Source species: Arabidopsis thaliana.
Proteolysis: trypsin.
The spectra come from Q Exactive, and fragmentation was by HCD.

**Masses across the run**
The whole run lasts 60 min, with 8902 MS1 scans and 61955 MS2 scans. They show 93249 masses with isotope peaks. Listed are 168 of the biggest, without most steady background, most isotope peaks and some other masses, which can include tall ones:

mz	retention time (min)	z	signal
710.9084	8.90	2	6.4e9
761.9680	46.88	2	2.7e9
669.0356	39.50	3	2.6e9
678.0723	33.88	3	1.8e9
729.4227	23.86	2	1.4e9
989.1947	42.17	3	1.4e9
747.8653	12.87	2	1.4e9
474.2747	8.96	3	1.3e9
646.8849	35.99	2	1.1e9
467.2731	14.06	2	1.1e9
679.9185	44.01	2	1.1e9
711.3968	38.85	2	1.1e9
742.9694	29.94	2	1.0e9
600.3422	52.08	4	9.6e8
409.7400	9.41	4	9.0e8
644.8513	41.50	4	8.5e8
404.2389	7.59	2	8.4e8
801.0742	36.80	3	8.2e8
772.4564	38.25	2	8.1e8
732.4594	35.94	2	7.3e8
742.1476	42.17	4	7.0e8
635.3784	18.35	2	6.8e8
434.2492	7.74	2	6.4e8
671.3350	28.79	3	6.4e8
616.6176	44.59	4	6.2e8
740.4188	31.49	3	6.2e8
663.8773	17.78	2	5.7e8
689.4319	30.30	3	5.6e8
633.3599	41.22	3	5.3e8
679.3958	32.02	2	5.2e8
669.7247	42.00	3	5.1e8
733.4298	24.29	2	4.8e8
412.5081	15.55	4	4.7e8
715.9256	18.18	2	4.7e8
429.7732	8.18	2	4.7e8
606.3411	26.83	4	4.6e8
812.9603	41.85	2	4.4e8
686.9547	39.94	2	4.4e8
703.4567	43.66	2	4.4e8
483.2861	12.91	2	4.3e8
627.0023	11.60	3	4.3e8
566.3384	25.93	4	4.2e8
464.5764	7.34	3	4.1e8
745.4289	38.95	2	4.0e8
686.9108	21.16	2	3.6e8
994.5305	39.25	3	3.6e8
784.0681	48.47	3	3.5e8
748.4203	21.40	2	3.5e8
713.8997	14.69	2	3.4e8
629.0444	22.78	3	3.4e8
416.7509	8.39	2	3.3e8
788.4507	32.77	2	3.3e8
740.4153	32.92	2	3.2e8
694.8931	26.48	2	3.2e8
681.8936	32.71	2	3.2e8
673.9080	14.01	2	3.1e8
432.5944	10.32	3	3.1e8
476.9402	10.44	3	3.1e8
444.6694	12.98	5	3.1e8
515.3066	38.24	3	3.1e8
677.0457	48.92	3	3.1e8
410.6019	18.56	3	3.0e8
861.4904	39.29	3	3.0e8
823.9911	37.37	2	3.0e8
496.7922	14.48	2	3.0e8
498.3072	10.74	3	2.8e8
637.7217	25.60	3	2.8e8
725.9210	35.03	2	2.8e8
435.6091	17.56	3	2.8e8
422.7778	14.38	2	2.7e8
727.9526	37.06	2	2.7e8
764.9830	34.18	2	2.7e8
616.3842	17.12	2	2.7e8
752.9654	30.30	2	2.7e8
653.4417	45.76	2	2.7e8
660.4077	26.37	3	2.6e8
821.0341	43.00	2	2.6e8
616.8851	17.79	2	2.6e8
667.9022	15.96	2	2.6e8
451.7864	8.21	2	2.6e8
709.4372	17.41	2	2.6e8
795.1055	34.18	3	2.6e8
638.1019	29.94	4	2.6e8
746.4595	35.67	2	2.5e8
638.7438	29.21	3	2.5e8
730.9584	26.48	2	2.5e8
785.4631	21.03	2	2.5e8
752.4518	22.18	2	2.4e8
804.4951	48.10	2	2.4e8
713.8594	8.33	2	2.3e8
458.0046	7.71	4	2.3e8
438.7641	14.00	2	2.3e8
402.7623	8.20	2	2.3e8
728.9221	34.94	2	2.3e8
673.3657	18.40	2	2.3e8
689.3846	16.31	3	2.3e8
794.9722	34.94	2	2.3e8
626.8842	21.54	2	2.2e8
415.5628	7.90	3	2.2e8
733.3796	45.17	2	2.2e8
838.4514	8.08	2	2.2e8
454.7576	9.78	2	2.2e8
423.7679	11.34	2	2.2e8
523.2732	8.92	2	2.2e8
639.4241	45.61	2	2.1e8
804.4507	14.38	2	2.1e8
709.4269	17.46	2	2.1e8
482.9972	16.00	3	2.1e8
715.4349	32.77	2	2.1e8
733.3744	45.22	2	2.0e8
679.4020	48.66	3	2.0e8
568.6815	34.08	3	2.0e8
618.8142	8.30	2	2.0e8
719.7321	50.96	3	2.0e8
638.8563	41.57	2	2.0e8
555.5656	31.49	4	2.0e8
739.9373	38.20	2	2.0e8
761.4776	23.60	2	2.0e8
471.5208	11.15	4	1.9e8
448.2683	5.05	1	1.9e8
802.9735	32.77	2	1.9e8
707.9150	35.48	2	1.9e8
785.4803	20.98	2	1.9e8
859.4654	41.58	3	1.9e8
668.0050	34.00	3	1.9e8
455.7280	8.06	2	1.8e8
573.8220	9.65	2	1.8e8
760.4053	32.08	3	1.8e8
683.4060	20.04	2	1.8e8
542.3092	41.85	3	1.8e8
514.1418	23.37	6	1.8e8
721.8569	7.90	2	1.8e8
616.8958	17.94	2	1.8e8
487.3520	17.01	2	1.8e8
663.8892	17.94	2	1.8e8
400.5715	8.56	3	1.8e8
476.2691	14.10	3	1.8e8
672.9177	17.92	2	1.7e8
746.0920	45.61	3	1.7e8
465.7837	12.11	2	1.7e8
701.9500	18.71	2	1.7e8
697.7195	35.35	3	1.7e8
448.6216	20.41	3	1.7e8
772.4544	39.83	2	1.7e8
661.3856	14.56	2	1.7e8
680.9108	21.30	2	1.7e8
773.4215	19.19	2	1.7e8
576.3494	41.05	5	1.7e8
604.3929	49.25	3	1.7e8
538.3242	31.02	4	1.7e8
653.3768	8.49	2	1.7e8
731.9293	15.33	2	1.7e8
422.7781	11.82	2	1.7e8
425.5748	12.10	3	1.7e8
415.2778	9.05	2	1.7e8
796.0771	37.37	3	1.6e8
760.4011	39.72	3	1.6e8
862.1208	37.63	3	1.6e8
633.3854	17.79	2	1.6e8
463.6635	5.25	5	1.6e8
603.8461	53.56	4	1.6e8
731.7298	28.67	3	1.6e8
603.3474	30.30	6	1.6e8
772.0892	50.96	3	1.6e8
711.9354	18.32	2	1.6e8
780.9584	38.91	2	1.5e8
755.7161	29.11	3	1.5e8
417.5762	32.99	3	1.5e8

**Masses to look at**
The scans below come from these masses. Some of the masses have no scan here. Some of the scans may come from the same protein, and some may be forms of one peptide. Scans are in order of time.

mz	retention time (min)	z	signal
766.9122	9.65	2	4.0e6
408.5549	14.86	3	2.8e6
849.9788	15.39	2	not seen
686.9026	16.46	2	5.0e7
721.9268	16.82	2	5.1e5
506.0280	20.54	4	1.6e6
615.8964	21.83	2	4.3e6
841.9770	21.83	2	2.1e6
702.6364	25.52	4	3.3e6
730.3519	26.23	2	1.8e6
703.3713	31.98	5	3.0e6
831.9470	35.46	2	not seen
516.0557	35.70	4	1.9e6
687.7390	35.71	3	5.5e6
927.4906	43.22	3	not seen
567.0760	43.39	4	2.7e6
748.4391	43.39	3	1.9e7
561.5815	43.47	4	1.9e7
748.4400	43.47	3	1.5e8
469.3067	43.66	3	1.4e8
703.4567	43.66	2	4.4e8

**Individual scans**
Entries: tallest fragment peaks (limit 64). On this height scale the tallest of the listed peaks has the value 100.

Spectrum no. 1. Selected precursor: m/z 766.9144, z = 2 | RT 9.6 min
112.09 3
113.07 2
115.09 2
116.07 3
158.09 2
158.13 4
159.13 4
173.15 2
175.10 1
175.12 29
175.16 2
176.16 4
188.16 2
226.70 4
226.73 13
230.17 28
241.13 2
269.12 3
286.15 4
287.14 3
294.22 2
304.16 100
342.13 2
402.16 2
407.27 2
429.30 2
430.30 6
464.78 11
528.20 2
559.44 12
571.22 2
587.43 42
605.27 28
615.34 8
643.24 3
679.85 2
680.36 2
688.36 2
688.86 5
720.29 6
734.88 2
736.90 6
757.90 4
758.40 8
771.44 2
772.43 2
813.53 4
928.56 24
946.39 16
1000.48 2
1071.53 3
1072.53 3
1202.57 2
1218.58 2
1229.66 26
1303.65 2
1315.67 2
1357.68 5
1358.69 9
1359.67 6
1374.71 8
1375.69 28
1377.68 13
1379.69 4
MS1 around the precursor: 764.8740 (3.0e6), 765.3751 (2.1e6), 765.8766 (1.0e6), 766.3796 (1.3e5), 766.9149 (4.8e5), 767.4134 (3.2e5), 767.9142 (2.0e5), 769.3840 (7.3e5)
Marked peaks:
- 112.09: imm. R-NH3
- 158.09: y1-NH3
- 175.12: y1
- 230.17: intact tag
- 286.15: y2-H2O
- 287.14: y2-NH3
- 304.16: y2
- 342.13: PED internal
- 402.16: y3-NH3
- 464.78: b4^2+
- 528.20: PEDW internal
- 559.44: a1
- 587.43: b1
- 605.27: y4
- 615.34: b6^2+
- 643.24: PEDWD internal
- 679.85: b7^2+
- 680.36: b7^2+ M+1
- 720.29: y5
- 757.90: parent-H2O^2+
- 758.40: parent-NH3^2+
- 813.53: b3
- 928.56: b4
- 946.39: y7
- 1229.66: b6
- 1358.69: b7
Peptide call: [TMT6plex]-K[TMT6plex]PEDWDER 98%
Source protein: Calnexin homolog 1 (CNX1, P29402) (or a close relative)

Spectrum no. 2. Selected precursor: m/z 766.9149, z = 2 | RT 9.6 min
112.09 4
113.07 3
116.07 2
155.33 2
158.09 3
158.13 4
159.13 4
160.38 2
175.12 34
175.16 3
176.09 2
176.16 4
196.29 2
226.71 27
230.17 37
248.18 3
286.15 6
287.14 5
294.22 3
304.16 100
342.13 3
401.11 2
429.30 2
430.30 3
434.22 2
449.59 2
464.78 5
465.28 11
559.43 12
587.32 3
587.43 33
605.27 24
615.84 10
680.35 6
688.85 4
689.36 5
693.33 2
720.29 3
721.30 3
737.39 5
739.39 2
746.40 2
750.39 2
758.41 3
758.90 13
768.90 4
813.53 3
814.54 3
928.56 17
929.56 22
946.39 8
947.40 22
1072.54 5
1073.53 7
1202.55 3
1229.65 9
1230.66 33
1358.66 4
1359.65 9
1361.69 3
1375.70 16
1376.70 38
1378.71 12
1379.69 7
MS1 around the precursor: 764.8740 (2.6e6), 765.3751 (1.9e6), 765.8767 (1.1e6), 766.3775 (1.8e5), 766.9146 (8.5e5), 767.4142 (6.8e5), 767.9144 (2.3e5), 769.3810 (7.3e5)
Same precursor as scan 1 and at about the same time. Shared peaks include that scan's b4, b4^2+, b6, y1, y2, y4, y5 and y7.
Marked peaks:
- 112.09: imm. R-NH3
- 158.09: y1-NH3
- 175.12: y1
- 230.17: intact tag
- 286.15: y2-H2O
- 287.14: y2-NH3
- 304.16: y2
- 342.13: PED internal
- 464.78: b4^2+
- 559.43: a1
- 587.43: b1
- 605.27: y4
- 720.29: y5
- 721.30: y5 M+1
- 758.41: parent-NH3^2+
- 813.53: b3
- 928.56: b4
- 946.39: y7
- 1229.65: b6
Peptide call: [TMT6plex]-K[TMT6plex]PEDWDER 99%
Source protein: Calnexin homolog 1 (CNX1, P29402) (or a close relative)

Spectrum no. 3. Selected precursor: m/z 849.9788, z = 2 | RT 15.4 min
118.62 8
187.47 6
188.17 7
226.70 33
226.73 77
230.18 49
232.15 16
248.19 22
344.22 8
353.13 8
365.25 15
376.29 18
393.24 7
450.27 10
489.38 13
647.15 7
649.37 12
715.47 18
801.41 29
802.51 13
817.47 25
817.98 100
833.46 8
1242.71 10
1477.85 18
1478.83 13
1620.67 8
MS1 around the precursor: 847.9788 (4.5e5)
Marked peaks:
- 230.18: intact tag
- 365.25: a1
- 376.29: y1
- 393.24: b1
- 450.27: b2
- 489.38: y2
- 649.37: b5
- 715.47: y4
- 802.51: y5
- 817.98: parent-CH4SO^2+
- 833.46: b7-CH4SO
- 1242.71: y11-CH4SO
Peptide call: [TMT6plex]-YGGAAM[Oxidation]TSPELK[TMT6plex] 99%
Source protein: Acetylglutamate kinase, chloroplastic (NAGK, Q9SCL7)

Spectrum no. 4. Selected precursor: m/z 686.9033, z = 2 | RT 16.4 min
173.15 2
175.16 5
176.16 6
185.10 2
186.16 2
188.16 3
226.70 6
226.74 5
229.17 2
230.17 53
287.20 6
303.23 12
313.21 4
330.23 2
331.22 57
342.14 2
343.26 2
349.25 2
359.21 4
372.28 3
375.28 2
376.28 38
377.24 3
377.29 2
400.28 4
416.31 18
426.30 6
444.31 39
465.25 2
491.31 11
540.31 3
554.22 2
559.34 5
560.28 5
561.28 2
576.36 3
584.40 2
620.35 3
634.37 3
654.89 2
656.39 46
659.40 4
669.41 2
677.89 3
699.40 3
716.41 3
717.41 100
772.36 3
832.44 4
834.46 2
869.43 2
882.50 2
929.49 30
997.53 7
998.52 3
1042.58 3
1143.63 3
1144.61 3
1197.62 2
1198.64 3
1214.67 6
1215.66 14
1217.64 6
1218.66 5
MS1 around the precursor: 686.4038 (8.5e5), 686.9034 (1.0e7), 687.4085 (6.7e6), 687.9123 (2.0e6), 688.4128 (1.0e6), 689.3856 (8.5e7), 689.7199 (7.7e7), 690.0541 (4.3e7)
Marked peaks:
- 230.17: intact tag
- 303.23: a1
- 331.22: b1
- 342.14: DPE internal
- 359.21: y4^2+
- 376.28: y1
- 377.29: y1 M+1
- 416.31: a2
- 426.30: b2-H2O
- 444.31: b2
- 465.25: y6^2+
- 491.31: y2
- 554.22: PDPED internal
- 620.35: y3
- 656.39: b4
- 677.89: parent-H2O^2+
- 699.40: y4-H2O
- 717.41: y4
- 832.44: y5
- 882.50: b6
- 929.49: y6
- 997.53: b7
- 998.52: b7 M+1
- 1042.58: y7
Peptide call: [TMT6plex]-TIPDPEDK[TMT6plex] 99%
Source protein: Calnexin homolog 1 (CNX1, P29402) (or a close relative)

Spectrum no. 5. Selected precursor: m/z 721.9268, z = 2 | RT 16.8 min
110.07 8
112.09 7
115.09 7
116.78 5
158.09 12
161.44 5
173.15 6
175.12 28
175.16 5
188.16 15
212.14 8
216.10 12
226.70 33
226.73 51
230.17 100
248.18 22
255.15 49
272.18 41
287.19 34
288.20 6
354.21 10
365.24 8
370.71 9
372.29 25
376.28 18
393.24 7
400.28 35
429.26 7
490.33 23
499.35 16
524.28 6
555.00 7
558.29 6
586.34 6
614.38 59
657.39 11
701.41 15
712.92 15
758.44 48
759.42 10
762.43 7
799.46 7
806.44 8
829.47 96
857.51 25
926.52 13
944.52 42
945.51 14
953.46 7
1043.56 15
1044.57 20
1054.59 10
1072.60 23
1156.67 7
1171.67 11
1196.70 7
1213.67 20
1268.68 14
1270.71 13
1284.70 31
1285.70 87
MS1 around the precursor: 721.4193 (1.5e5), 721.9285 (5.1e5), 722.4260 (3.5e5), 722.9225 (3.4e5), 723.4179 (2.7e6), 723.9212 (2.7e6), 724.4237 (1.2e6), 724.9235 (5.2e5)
Marked peaks:
- 112.09: imm. R-NH3
- 158.09: y1-NH3
- 175.12: y1
- 216.10: SQ internal
- 230.17: intact tag
- 255.15: y2-NH3
- 272.18: y2
- 287.19: b1
- 288.20: b1 M+1
- 354.21: y3-NH3
- 372.29: a2
- 400.28: b2
- 499.35: b3
- 586.34: y5
- 614.38: b4
- 701.41: b5
- 712.92: parent-H2O^2+
- 758.44: b6
- 829.47: y8
- 857.51: b7
- 926.52: b8-H2O
- 944.52: b8
- 1043.56: y10
- 1054.59: b9-H2O
- 1072.60: b9
- 1156.67: y11
- 1171.67: b10
Peptide call: [TMT6plex]-GLVDSGVSQVPR 99%
Source protein: 1-aminocyclopropane-1-carboxylate oxidase homolog 3 (At1g06650, Q8H1S4)

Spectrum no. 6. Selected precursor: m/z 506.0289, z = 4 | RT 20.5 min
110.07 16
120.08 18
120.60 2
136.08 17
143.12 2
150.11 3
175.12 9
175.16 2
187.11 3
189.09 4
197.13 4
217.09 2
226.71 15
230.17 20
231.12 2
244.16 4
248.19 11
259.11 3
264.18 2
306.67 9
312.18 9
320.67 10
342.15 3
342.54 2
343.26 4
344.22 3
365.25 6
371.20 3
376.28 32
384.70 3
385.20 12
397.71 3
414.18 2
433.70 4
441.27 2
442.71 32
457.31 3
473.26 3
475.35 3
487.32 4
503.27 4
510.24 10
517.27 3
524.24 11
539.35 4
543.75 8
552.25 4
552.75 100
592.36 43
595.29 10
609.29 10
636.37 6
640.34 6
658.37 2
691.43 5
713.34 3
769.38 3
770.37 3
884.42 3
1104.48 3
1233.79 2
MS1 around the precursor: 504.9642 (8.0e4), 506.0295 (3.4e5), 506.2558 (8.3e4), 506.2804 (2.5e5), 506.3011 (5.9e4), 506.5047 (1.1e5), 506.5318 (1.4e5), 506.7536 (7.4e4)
Marked peaks:
- 110.07: imm. H
- 136.08: imm. Y
- 187.11: VS internal
- 189.09: SE-CO internal
- 217.09: SE internal
- 230.17: intact tag
- 244.16: y2-H2O^2+
- 320.67: b4^2+
- 376.28: y1
- 385.20: b5^2+
- 433.70: b6-H2O^2+
- 442.71: b6^2+
- 487.32: y2-H2O
- 503.27: b3
- 524.24: b7^2+
- 543.75: b8-H2O^2+
- 552.75: b8^2+
- 592.36: y3
- 609.29: b9^2+
- 640.34: b4
- 691.43: y4
- 769.38: b5
- 884.42: b6
- 1104.48: b8
Peptide call: [TMT6plex]-SEGHEDYGLLVSEK[TMT6plex] 99%
Source protein: Calnexin homolog 1 (CNX1, P29402)

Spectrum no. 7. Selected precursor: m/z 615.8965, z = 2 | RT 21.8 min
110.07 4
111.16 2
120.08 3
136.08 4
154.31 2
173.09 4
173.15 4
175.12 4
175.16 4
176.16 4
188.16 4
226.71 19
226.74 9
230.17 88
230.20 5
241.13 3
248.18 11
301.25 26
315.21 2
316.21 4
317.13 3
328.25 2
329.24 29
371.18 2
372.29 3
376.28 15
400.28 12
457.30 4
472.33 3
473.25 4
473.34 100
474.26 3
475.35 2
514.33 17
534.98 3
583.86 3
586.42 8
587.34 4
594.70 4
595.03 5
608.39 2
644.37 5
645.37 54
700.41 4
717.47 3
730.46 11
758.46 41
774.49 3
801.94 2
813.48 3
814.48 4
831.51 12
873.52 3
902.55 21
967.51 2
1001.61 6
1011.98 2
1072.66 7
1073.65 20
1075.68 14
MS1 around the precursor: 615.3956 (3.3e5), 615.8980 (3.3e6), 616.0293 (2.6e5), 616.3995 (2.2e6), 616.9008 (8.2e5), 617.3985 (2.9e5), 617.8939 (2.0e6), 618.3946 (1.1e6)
Marked peaks:
- 230.17: intact tag
- 301.25: a1
- 317.13: AGGM internal
- 329.24: b1
- 372.29: a2
- 376.28: y1
- 400.28: b2
- 457.30: b3
- 473.34: y2
- 514.33: b4
- 586.42: y3
- 645.37: b5
- 717.47: y4
- 730.46: a6
- 758.46: b6
- 774.49: y5
- 814.48: y6-NH3
- 831.51: y6
- 902.55: y7
Peptide call: [TMT6plex]-VAGGMIPK[TMT6plex] 99%
Source protein: Acetylglutamate kinase, chloroplastic (NAGK, Q9SCL7)

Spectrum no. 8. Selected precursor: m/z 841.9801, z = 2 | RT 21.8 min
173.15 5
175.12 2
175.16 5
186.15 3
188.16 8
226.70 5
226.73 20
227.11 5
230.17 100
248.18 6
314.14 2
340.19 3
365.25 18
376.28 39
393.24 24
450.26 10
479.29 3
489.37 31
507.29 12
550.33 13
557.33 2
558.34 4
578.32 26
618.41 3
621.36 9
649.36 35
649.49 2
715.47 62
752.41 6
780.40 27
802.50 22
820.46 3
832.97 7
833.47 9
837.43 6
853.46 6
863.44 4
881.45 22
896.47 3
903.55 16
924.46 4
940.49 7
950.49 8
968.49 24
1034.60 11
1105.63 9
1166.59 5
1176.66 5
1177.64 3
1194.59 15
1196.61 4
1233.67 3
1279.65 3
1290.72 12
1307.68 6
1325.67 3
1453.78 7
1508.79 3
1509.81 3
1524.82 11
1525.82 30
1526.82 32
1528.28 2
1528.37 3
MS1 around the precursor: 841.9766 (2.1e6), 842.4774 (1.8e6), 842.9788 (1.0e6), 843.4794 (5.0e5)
Relative to scan 3, this peptide measures about 16.00 Da lighter. Recurring here: scan 3's b1, b2, b5, y1, y2, y4 and y5.
Marked peaks:
- 227.11: PE internal
- 230.17: intact tag
- 314.14: SPE internal
- 340.19: PEL internal
- 365.25: a1
- 376.28: y1
- 393.24: b1
- 450.26: b2
- 479.29: a3
- 489.37: y2
- 507.29: b3
- 550.33: a4
- 578.32: b4
- 618.41: y3
- 621.36: a5
- 649.36: b5
- 715.47: y4
- 752.41: a6
- 780.40: b6
- 802.50: y5
- 832.97: parent-H2O^2+
- 833.47: parent-NH3^2+
- 853.46: a7
- 863.44: b7-H2O
- 881.45: b7
- 903.55: y6
- 940.49: a8
- 950.49: b8-H2O
- 968.49: b8
- 1034.60: y7
- 1105.63: y8
- 1166.59: a10
- 1176.66: y9
- 1194.59: b10
- 1233.67: y10
- 1290.72: y11
- 1307.68: b11
Peptide call: [TMT6plex]-YGGAAMTSPELK[TMT6plex] 99%
Source protein: Acetylglutamate kinase, chloroplastic (NAGK, Q9SCL7)

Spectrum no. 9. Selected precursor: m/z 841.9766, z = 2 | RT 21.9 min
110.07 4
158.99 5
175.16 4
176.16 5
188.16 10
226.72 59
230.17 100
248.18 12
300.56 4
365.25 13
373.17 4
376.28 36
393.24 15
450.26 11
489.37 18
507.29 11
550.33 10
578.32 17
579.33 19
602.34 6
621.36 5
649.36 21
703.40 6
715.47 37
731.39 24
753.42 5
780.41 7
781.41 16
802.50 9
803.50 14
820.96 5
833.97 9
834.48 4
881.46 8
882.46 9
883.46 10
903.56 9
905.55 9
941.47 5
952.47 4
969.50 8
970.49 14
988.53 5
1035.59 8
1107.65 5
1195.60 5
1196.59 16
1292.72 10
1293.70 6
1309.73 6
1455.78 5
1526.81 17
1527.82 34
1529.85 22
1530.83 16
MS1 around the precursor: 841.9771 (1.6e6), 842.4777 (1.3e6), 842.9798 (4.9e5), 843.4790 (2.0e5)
The same precursor as scan 8 and at about the same time. The peaks in common include scan 8's b5, b6, b7, y1, y2, y4, y5 and y6.
Marked peaks:
- 230.17: intact tag
- 365.25: a1
- 376.28: y1
- 393.24: b1
- 450.26: b2
- 489.37: y2
- 507.29: b3
- 550.33: a4
- 578.32: b4
- 621.36: a5
- 649.36: b5
- 715.47: y4
- 780.41: b6
- 802.50: y5
- 881.46: b7
- 882.46: b7 M+1
- 883.46: b7 M+2
- 903.56: y6
Peptide call: [TMT6plex]-YGGAAMTSPELK[TMT6plex] 99%
Source protein: Acetylglutamate kinase, chloroplastic (NAGK, Q9SCL7)

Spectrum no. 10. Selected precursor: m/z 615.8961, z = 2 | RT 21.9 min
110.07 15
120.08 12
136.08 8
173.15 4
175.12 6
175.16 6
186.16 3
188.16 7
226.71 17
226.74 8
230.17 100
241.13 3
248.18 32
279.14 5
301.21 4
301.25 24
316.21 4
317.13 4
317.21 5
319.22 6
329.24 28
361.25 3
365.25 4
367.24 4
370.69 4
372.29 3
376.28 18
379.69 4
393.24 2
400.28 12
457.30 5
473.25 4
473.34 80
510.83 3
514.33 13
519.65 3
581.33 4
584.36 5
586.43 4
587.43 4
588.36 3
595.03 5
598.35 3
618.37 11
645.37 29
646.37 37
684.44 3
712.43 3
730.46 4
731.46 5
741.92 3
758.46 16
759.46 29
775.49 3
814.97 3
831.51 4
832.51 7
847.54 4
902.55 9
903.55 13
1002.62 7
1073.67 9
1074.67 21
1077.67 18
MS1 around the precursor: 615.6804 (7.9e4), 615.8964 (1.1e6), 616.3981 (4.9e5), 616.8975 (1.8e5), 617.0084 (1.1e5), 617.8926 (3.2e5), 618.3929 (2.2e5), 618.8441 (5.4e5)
The same precursor as scan 7 and at about the same time. Recurring here: scan 7's b4, b5, b6, y1, y2, y3, y6 and y7.
Marked peaks:
- 230.17: intact tag
- 301.25: a1
- 317.13: AGGM internal
- 329.24: b1
- 372.29: a2
- 376.28: y1
- 400.28: b2
- 457.30: b3
- 473.34: y2
- 514.33: b4
- 586.43: y3
- 645.37: b5
- 730.46: a6
- 758.46: b6
- 831.51: y6
- 902.55: y7
Peptide call: [TMT6plex]-VAGGMIPK[TMT6plex] 99%
Source protein: Acetylglutamate kinase, chloroplastic (NAGK, Q9SCL7)

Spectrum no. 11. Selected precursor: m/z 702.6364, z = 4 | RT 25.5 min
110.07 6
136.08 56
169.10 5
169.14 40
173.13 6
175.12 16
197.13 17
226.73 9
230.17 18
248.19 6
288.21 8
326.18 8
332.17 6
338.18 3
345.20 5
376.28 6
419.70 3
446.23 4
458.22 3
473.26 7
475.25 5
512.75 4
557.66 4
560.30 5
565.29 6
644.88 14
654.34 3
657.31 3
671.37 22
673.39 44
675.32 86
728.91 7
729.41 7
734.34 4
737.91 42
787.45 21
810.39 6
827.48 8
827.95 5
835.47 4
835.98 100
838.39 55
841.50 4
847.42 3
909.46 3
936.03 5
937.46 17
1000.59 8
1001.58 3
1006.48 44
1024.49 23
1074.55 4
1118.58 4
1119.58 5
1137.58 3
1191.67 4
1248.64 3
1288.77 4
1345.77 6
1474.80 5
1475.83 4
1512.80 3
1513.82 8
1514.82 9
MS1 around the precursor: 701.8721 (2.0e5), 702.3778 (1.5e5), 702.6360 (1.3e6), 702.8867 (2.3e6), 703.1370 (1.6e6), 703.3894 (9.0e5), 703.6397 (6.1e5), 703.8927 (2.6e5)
Marked peaks:
- 110.07: imm. H
- 136.08: imm. Y
- 169.14: PV-CO internal
- 175.12: y1
- 197.13: PV internal
- 230.17: intact tag
- 326.18: PVE internal
- 338.18: y2
- 345.20: b1
- 473.26: b2
- 475.25: y3
- 557.66: y12^3+
- 560.30: b3
- 644.88: y8^2+
- 654.34: y5-NH3
- 657.31: b4-H2O
- 671.37: y5
- 673.39: y9^2+
- 675.32: b4
- 728.91: y10-H2O^2+
- 729.41: y10-NH3^2+
- 737.91: y10^2+
- 787.45: y11^2+
- 810.39: a5
- 835.98: y12^2+
- 838.39: b5
- 909.46: a6
- 936.03: y14^2+
- 937.46: b6
- 1006.48: b7-H2O
- 1024.49: b7
- 1119.58: b8-H2O
- 1137.58: b8
- 1288.77: y8
- 1345.77: y9
Peptide call: [TMT6plex]-DQSDYVSIPVEGPYK[TMT6plex]PVHYR 99%
Source protein: Adenosylhomocysteinase 2 (SAHH2, Q9LK36)

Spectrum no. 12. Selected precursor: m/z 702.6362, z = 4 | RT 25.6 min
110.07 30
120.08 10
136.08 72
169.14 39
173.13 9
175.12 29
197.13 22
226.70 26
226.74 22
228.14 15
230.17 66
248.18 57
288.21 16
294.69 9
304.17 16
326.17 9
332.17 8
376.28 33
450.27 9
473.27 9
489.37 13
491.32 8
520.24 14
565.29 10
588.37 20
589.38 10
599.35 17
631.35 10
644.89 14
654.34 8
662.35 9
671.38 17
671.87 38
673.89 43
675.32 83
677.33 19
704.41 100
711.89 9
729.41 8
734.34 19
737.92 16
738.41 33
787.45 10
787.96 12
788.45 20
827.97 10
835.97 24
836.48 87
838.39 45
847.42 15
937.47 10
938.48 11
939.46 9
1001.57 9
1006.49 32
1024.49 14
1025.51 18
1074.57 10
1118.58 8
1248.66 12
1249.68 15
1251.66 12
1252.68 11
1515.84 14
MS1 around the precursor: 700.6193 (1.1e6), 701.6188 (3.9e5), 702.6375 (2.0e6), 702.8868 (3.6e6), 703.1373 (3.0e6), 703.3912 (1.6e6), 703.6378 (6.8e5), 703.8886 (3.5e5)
Same precursor as scan 11 and at about the same time. The peaks in common include scan 11's b6, b7, y1, y5, y8^2+, y10^2+, y11^2+ and y12^2+.
Marked peaks:
- 110.07: imm. H
- 136.08: imm. Y
- 175.12: y1
- 230.17: intact tag
- 326.17: PVE internal
- 473.27: b2
- 644.89: y8^2+
- 654.34: y5-NH3
- 671.38: y5
- 675.32: b4
- 729.41: y10-NH3^2+
- 737.92: y10^2+
- 787.45: y11^2+
- 787.96: y11^2+ M+1
- 788.45: y11^2+ M+2
- 835.97: y12^2+
- 838.39: b5
- 937.47: b6
- 938.48: b6 M+1
- 1006.49: b7-H2O
- 1024.49: b7
- 1025.51: b7 M+1
Peptide call: [TMT6plex]-DQSDYVSIPVEGPYK[TMT6plex]PVHYR 99%
Source protein: Adenosylhomocysteinase 2 (SAHH2, Q9LK36)

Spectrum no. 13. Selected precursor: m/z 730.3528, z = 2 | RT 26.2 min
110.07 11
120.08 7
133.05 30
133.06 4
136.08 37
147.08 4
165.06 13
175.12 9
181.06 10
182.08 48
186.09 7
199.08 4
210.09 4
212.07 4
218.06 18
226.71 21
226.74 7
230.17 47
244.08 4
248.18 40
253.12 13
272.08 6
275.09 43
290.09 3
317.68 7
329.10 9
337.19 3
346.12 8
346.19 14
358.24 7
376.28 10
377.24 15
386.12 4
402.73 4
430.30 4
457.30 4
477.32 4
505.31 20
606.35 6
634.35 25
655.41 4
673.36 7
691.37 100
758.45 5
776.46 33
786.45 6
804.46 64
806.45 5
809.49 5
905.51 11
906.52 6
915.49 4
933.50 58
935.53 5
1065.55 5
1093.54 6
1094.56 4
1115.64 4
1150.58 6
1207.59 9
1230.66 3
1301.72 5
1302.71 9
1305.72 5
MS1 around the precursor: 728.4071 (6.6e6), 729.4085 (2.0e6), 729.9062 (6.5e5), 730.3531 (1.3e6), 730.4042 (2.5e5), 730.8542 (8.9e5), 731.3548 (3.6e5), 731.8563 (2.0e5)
Marked peaks:
- 120.08: imm. F
- 133.05: imm. C(cam)
- 136.08: imm. Y
- 182.08: y1
- 186.09: GGA internal
- 218.06: C[Carbamidomethyl]G internal
- 230.17: intact tag
- 253.12: y2
- 272.08: EC[Carbamidomethyl]-H2O internal
- 275.09: C[Carbamidomethyl]GG internal
- 290.09: EC[Carbamidomethyl] internal
- 346.12: C[Carbamidomethyl]GGA internal
- 377.24: b1
- 477.32: a2
- 505.31: b2
- 606.35: a3
- 634.35: b3
- 673.36: b4-H2O
- 691.37: b4
- 776.46: a5
- 786.45: b5-H2O
- 804.46: b5
- 905.51: a6
- 906.52: a6 M+1
- 915.49: b6-H2O
- 933.50: b6
- 1065.55: a7
- 1093.54: b7
- 1094.56: b7 M+1
- 1207.59: b9
Peptide call: [TMT6plex]-FQEGLEC[Carbamidomethyl]GGAY 99%
Source protein: Calnexin homolog 1 (CNX1, P29402) (or a close relative)

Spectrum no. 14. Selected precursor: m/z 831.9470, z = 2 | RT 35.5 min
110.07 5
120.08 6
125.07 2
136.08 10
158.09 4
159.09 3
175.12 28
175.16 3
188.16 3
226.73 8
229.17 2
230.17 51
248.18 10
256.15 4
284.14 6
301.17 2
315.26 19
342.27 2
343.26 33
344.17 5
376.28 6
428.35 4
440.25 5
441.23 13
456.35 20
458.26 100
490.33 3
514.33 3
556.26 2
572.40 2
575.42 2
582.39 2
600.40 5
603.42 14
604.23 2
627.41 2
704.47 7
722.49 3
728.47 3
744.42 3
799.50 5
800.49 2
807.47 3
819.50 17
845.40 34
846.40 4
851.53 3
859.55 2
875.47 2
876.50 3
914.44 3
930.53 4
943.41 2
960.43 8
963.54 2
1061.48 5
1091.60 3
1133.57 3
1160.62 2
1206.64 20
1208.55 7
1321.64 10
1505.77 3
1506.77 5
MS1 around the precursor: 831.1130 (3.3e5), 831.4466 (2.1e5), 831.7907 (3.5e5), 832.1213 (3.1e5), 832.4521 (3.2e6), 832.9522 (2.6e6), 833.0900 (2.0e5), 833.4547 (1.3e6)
Marked peaks:
- 120.08: imm. F
- 158.09: y1-NH3
- 159.09: imm. W
- 175.12: y1
- 230.17: intact tag
- 256.15: PW-CO internal
- 284.14: PW internal
- 315.26: a1
- 343.26: b1
- 344.17: y2-NH3
- 428.35: a2
- 440.25: y3-H2O
- 441.23: y3-NH3
- 456.35: b2
- 458.26: y3
- 556.26: y4-NH3
- 575.42: a3
- 603.42: b3
- 704.47: b4
- 845.40: y7
- 846.40: y7 M+1
Peptide call: [TMT6plex]-IIFTNGSQDPWR 90%
Source protein: hypothetical protein (AT9943_LOCUS17657, A0A7G2F3V5)
Probable co-eluting peptide: [TMT6plex]-GNLITAMQQVDEEDDINK[TMT6plex], 3+, precursor 831.11. Ions: y1 376.28, y2 490.33, b3 514.33, b4 627.41, b5 728.47, b6 799.50

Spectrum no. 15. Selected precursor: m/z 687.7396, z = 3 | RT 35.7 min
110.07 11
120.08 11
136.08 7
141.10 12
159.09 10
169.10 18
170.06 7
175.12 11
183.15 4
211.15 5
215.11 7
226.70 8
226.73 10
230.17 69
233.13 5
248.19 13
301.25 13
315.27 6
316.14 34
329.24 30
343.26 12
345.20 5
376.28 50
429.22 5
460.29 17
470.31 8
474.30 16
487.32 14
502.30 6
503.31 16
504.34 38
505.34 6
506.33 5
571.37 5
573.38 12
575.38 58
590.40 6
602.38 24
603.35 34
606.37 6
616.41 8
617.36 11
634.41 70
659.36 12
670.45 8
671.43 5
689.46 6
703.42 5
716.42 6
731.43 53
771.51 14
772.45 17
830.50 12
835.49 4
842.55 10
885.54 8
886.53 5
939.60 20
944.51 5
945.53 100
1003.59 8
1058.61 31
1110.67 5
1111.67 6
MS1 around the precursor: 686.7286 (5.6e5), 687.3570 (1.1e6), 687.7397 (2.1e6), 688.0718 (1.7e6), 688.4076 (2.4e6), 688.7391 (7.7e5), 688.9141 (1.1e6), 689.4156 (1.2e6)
Marked peaks:
- 141.10: PA-CO internal
- 169.10: PA internal
- 183.15: LP-CO internal
- 211.15: LP internal
- 215.11: VD internal
- 230.17: intact tag
- 301.25: a1
- 316.14: PAM[Oxidation] internal
- 329.24: b1
- 376.28: y1
- 429.22: LPAM[Oxidation] internal
- 470.31: y7-CH4SO^2+
- 487.32: y2-NH3
- 502.30: y7^2+
- 503.31: b3
- 504.34: y2
- 505.34: y2 M+1
- 575.38: y3
- 602.38: b4
- 703.42: a5
- 731.43: b5
- 771.51: y5-CH4SO
- 830.50: b6
- 842.55: y6-CH4SO
- 939.60: y7-CH4SO
- 945.53: b7
- 1003.59: y7
- 1058.61: b8
Peptide call: [TMT6plex]-VSSVEVDLPAM[Oxidation]LAQK[TMT6plex] 99%
Source protein: Dihydrolipoyl dehydrogenase 1, mitochondrial (LPD1, Q9M5K3) (or a close relative)

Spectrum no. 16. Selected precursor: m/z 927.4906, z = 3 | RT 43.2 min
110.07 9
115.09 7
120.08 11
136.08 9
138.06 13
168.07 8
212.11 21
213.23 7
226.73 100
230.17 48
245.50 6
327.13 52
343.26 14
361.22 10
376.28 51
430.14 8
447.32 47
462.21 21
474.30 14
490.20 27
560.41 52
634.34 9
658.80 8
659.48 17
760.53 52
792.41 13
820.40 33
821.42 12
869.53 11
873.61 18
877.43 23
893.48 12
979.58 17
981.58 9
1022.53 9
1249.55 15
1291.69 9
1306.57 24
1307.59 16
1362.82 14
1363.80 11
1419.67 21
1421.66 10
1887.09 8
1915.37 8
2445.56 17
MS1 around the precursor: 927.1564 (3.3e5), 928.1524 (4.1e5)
Marked peaks:
- 136.08: imm. Y
- 230.17: intact tag
- 327.13: PND internal
- 361.22: b1
- 376.28: y1
- 447.32: y2
- 474.30: b2
- 490.20: PNDY internal
- 560.41: y3
- 634.34: b3
- 659.48: y4
- 760.53: y5
- 792.41: a5
- 820.40: b5
- 873.61: y6
- 877.43: b6
- 1362.82: y10
- 1363.80: y10 M+1
Peptide call: [TMT6plex]-MIC[Carbamidomethyl]GEGPC[Carbamidomethyl]NGIPNDYITVLAK[TMT6plex] 99%
Source protein: hypothetical protein (AT9943_LOCUS17657, A0A7G2F3V5)

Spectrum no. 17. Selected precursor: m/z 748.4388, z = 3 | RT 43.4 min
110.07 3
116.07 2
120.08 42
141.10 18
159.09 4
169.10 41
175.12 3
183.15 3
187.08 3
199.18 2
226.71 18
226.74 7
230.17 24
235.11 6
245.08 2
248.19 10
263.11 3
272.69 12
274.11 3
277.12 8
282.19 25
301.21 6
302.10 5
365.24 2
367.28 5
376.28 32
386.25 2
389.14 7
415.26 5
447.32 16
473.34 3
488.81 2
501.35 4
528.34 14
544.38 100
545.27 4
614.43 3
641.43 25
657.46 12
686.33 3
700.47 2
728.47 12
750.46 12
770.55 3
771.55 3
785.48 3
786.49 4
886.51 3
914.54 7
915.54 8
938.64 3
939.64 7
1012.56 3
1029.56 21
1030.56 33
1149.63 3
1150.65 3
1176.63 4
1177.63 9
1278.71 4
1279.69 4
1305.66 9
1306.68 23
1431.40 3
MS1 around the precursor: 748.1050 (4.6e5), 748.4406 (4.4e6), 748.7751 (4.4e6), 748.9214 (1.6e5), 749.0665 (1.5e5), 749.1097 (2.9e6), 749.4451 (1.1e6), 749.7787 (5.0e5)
Marked peaks:
- 120.08: imm. F
- 141.10: PA-CO internal
- 169.10: PA internal
- 187.08: GE internal
- 230.17: intact tag
- 235.11: DF-CO internal
- 245.08: ED internal
- 263.11: DF internal
- 272.69: y3^2+
- 274.11: SGE internal
- 277.12: FE internal
- 282.19: PAL internal
- 301.21: b1
- 302.10: GED internal
- 376.28: y1
- 389.14: SGED internal
- 415.26: b2
- 447.32: y2
- 528.34: b3
- 544.38: y3
- 641.43: b4
- 657.46: y4
- 700.47: a5
- 728.47: b5
- 770.55: y5
- 785.48: b6
- 914.54: b7
- 915.54: b7 M+1
- 938.64: y7
- 1029.56: b8
- 1176.63: b9
- 1305.66: b10
Peptide call: [TMT6plex]-ANLLSGEDFEPALIPAK[TMT6plex] 99%
Source protein: Calnexin homolog 1 (CNX1, P29402)

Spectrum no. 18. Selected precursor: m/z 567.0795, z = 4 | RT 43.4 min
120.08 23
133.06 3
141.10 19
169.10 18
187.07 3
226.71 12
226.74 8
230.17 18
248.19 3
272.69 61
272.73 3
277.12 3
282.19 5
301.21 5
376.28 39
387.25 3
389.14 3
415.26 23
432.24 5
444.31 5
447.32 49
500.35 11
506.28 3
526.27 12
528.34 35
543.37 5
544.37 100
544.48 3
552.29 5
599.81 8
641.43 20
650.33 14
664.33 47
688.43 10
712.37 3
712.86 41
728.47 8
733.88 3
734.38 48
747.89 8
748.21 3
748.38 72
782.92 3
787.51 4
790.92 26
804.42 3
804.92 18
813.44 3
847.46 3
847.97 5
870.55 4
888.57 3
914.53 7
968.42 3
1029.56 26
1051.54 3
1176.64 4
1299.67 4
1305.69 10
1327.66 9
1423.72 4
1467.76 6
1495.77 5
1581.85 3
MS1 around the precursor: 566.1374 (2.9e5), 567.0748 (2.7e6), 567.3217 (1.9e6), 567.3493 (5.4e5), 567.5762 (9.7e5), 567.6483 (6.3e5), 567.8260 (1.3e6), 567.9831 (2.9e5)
Compared with scan 17, the neutral mass is about 21.99 Da heavier. Shared peaks include scan 17's b3, b4, b5, b7, y1, y2, y3 and y3^2+. Shifted by that mass: that scan's b8 to 1051.54, b10 to 1327.66.
Marked peaks:
- 120.08: imm. F
- 141.10: PA-CO internal
- 169.10: PA internal
- 187.07: GE internal
- 230.17: intact tag
- 272.69: y3^2+
- 277.12: FE internal
- 282.19: PAL internal
- 301.21: b1
- 376.28: y1
- 415.26: b2
- 447.32: y2
- 500.35: a3
- 528.34: b3
- 544.37: y3
- 641.43: b4
- 728.47: b5
- 804.42: y13-NH3^2+
- 914.53: b7
- 1051.54: b8
- 1299.67: a10
- 1327.66: b10
Peptide call: [TMT6plex]-ANLLSGEDFEPALIPAK[TMT6plex], carrying a sodium ion in place of a proton (+21.982 Da) at an undetermined site 90%
Source protein: Calnexin homolog 1 (CNX1, P29402)

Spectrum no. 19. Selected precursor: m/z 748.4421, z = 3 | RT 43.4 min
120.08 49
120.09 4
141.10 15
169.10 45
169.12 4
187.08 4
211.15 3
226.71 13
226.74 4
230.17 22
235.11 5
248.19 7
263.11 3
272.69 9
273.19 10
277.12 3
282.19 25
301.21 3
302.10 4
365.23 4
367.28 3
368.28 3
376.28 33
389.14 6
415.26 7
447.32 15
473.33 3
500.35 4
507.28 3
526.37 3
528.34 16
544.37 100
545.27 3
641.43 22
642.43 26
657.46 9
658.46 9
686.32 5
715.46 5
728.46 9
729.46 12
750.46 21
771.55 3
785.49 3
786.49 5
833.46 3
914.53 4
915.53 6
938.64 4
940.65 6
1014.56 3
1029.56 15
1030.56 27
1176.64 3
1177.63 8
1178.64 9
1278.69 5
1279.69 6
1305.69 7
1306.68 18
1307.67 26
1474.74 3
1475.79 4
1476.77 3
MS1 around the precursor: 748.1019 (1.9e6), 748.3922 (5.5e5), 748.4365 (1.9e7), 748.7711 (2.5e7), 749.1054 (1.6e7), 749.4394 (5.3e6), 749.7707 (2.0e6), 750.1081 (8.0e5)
The same precursor as scan 17 and at about the same time. The peaks in common include that scan's b8, b9, y1, y2, y3, y3^2+, y4 and y7.
Marked peaks:
- 120.08: imm. F
- 141.10: PA-CO internal
- 169.10: PA internal
- 187.08: GE internal
- 211.15: IP internal
- 230.17: intact tag
- 235.11: DF-CO internal
- 263.11: DF internal
- 272.69: y3^2+
- 277.12: FE internal
- 282.19: PAL internal
- 301.21: b1
- 302.10: GED internal
- 376.28: y1
- 389.14: SGED internal
- 415.26: b2
- 447.32: y2
- 500.35: a3
- 526.37: y3-H2O
- 528.34: b3
- 544.37: y3
- 641.43: b4
- 657.46: y4
- 728.46: b5
- 785.49: b6
- 914.53: b7
- 938.64: y7
- 1029.56: b8
- 1176.64: b9
- 1305.69: b10
Peptide call: [TMT6plex]-ANLLSGEDFEPALIPAK[TMT6plex] 99%
Source protein: Calnexin homolog 1 (CNX1, P29402)

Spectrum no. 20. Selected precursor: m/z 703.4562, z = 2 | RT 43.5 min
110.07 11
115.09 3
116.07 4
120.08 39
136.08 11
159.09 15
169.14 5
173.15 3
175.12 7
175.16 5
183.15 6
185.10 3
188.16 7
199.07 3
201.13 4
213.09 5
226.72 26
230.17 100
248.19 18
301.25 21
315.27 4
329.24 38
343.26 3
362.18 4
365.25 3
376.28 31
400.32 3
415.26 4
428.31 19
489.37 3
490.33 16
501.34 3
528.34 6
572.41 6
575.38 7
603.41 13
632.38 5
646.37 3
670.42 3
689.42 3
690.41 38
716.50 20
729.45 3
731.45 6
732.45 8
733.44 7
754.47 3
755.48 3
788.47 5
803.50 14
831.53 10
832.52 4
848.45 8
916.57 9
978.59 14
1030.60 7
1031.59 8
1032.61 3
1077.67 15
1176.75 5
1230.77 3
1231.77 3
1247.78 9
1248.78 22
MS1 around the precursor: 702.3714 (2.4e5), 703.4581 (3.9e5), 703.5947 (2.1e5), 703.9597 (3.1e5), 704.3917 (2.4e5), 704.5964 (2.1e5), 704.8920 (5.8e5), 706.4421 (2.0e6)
Marked peaks:
- 120.08: imm. F
- 230.17: intact tag
- 301.25: a1
- 329.24: b1
- 362.18: VFD internal
- 376.28: y1
- 400.32: a2
- 428.31: b2
- 490.33: y2
- 575.38: b3
- 603.41: y3
- 690.41: b4
- 716.50: y4
- 803.50: b5
- 831.53: y5
- 832.52: y5 M+1
- 978.59: y6
- 1077.67: y7
Peptide call: [TMT6plex]-VVFDLLNK[TMT6plex] 99%
Source protein: Calnexin homolog 1 (CNX1, P29402)

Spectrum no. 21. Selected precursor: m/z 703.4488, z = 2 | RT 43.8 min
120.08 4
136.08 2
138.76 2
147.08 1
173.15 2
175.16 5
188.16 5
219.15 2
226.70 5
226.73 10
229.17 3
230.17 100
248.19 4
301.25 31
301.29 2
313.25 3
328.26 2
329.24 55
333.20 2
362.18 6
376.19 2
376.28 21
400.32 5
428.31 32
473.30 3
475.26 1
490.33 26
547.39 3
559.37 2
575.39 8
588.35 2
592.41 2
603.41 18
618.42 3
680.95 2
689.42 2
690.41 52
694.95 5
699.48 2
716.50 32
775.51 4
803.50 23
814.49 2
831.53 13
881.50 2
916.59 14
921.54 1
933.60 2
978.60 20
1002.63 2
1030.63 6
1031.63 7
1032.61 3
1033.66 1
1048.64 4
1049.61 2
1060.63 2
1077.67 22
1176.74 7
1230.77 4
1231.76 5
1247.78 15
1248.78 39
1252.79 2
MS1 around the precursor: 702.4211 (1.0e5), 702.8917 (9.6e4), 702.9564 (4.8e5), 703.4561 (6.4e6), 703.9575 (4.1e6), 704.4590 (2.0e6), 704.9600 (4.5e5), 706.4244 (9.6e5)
Same precursor as scan 20 and at about the same time. The peaks in common include scan 20's b5, y1, y2, y3, y4, y5, y6 and y7.
Marked peaks:
- 120.08: imm. F
- 230.17: intact tag
- 301.25: a1
- 329.24: b1
- 362.18: VFD internal
- 376.19: FDL internal
- 376.28: y1
- 400.32: a2
- 428.31: b2
- 473.30: y2-NH3
- 475.26: VFDL internal
- 490.33: y2
- 547.39: a3
- 575.39: b3
- 603.41: y3
- 690.41: b4
- 694.95: parent-NH3^2+
- 716.50: y4
- 775.51: a5
- 803.50: b5
- 831.53: y5
- 916.59: b6
- 978.60: y6
- 1002.63: a7
- 1030.63: b7
- 1031.63: b7 M+1
- 1060.63: y7-NH3
- 1077.67: y7
Peptide call: [TMT6plex]-VVFDLLNK[TMT6plex] 99%
Source protein: Calnexin homolog 1 (CNX1, P29402)

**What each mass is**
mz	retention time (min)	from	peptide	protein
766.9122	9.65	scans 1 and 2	[TMT6plex]-K[TMT6plex]PEDWDER	CNX1 (or a close relative)
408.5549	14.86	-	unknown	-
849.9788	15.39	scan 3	[TMT6plex]-YGGAAM[Oxidation]TSPELK[TMT6plex]	NAGK
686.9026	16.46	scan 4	[TMT6plex]-TIPDPEDK[TMT6plex]	CNX1 (or a close relative)
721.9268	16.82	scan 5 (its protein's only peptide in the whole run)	[TMT6plex]-GLVDSGVSQVPR	At1g06650 (rests on one peptide)
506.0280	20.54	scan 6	[TMT6plex]-SEGHEDYGLLVSEK[TMT6plex]	CNX1
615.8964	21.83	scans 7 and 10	[TMT6plex]-VAGGMIPK[TMT6plex]	NAGK
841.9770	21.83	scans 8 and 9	[TMT6plex]-YGGAAMTSPELK[TMT6plex]	NAGK
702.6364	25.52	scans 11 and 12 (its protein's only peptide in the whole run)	[TMT6plex]-DQSDYVSIPVEGPYK[TMT6plex]PVHYR	SAHH2 (rests on one peptide)
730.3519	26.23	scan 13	[TMT6plex]-FQEGLEC[Carbamidomethyl]GGAY	CNX1 (or a close relative)
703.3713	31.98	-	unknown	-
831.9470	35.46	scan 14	[TMT6plex]-IIFTNGSQDPWR	hypothetical protein (A0A7G2F3V5)
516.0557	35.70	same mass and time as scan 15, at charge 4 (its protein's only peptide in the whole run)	[TMT6plex]-VSSVEVDLPAM[Oxidation]LAQK[TMT6plex]	LPD1 (or a close relative) (rests on one peptide)
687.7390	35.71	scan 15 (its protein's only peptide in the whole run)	[TMT6plex]-VSSVEVDLPAM[Oxidation]LAQK[TMT6plex]	LPD1 (or a close relative) (rests on one peptide)
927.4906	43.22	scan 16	[TMT6plex]-MIC[Carbamidomethyl]GEGPC[Carbamidomethyl]NGIPNDYITVLAK[TMT6plex]	hypothetical protein (A0A7G2F3V5)
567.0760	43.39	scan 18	[TMT6plex]-ANLLSGEDFEPALIPAK[TMT6plex] and a sodium ion in place of a proton (+21.982 Da), position not fixed by the fragments	CNX1
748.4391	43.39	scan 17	[TMT6plex]-ANLLSGEDFEPALIPAK[TMT6plex]	CNX1
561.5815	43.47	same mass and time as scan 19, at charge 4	[TMT6plex]-ANLLSGEDFEPALIPAK[TMT6plex]	CNX1
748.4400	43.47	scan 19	[TMT6plex]-ANLLSGEDFEPALIPAK[TMT6plex]	CNX1
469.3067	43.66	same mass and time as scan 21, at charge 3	[TMT6plex]-VVFDLLNK[TMT6plex]	CNX1
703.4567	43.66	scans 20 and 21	[TMT6plex]-VVFDLLNK[TMT6plex]	CNX1

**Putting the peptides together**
- Scans 1, 2, 4, 6, 13, 17, 18, 19, 20 and 21: 6 peptides of Calnexin homolog 1 (CNX1, P29402). These scans cover residues 60-73, 102-112, 205-237 and 431-438 of its 530 residues. 3 of the peptides could also come from a close relative.
- Scans 3, 7, 8, 9 and 10: 2 peptides of Acetylglutamate kinase, chloroplastic (NAGK, Q9SCL7). These scans cover residues 92-103 and 298-305 of its 347 residues.
- Scans 14 and 16: 2 peptides of hypothetical protein (AT9943_LOCUS17657, A0A7G2F3V5). These scans cover residues 401-412 and 546-566 of its 948 residues.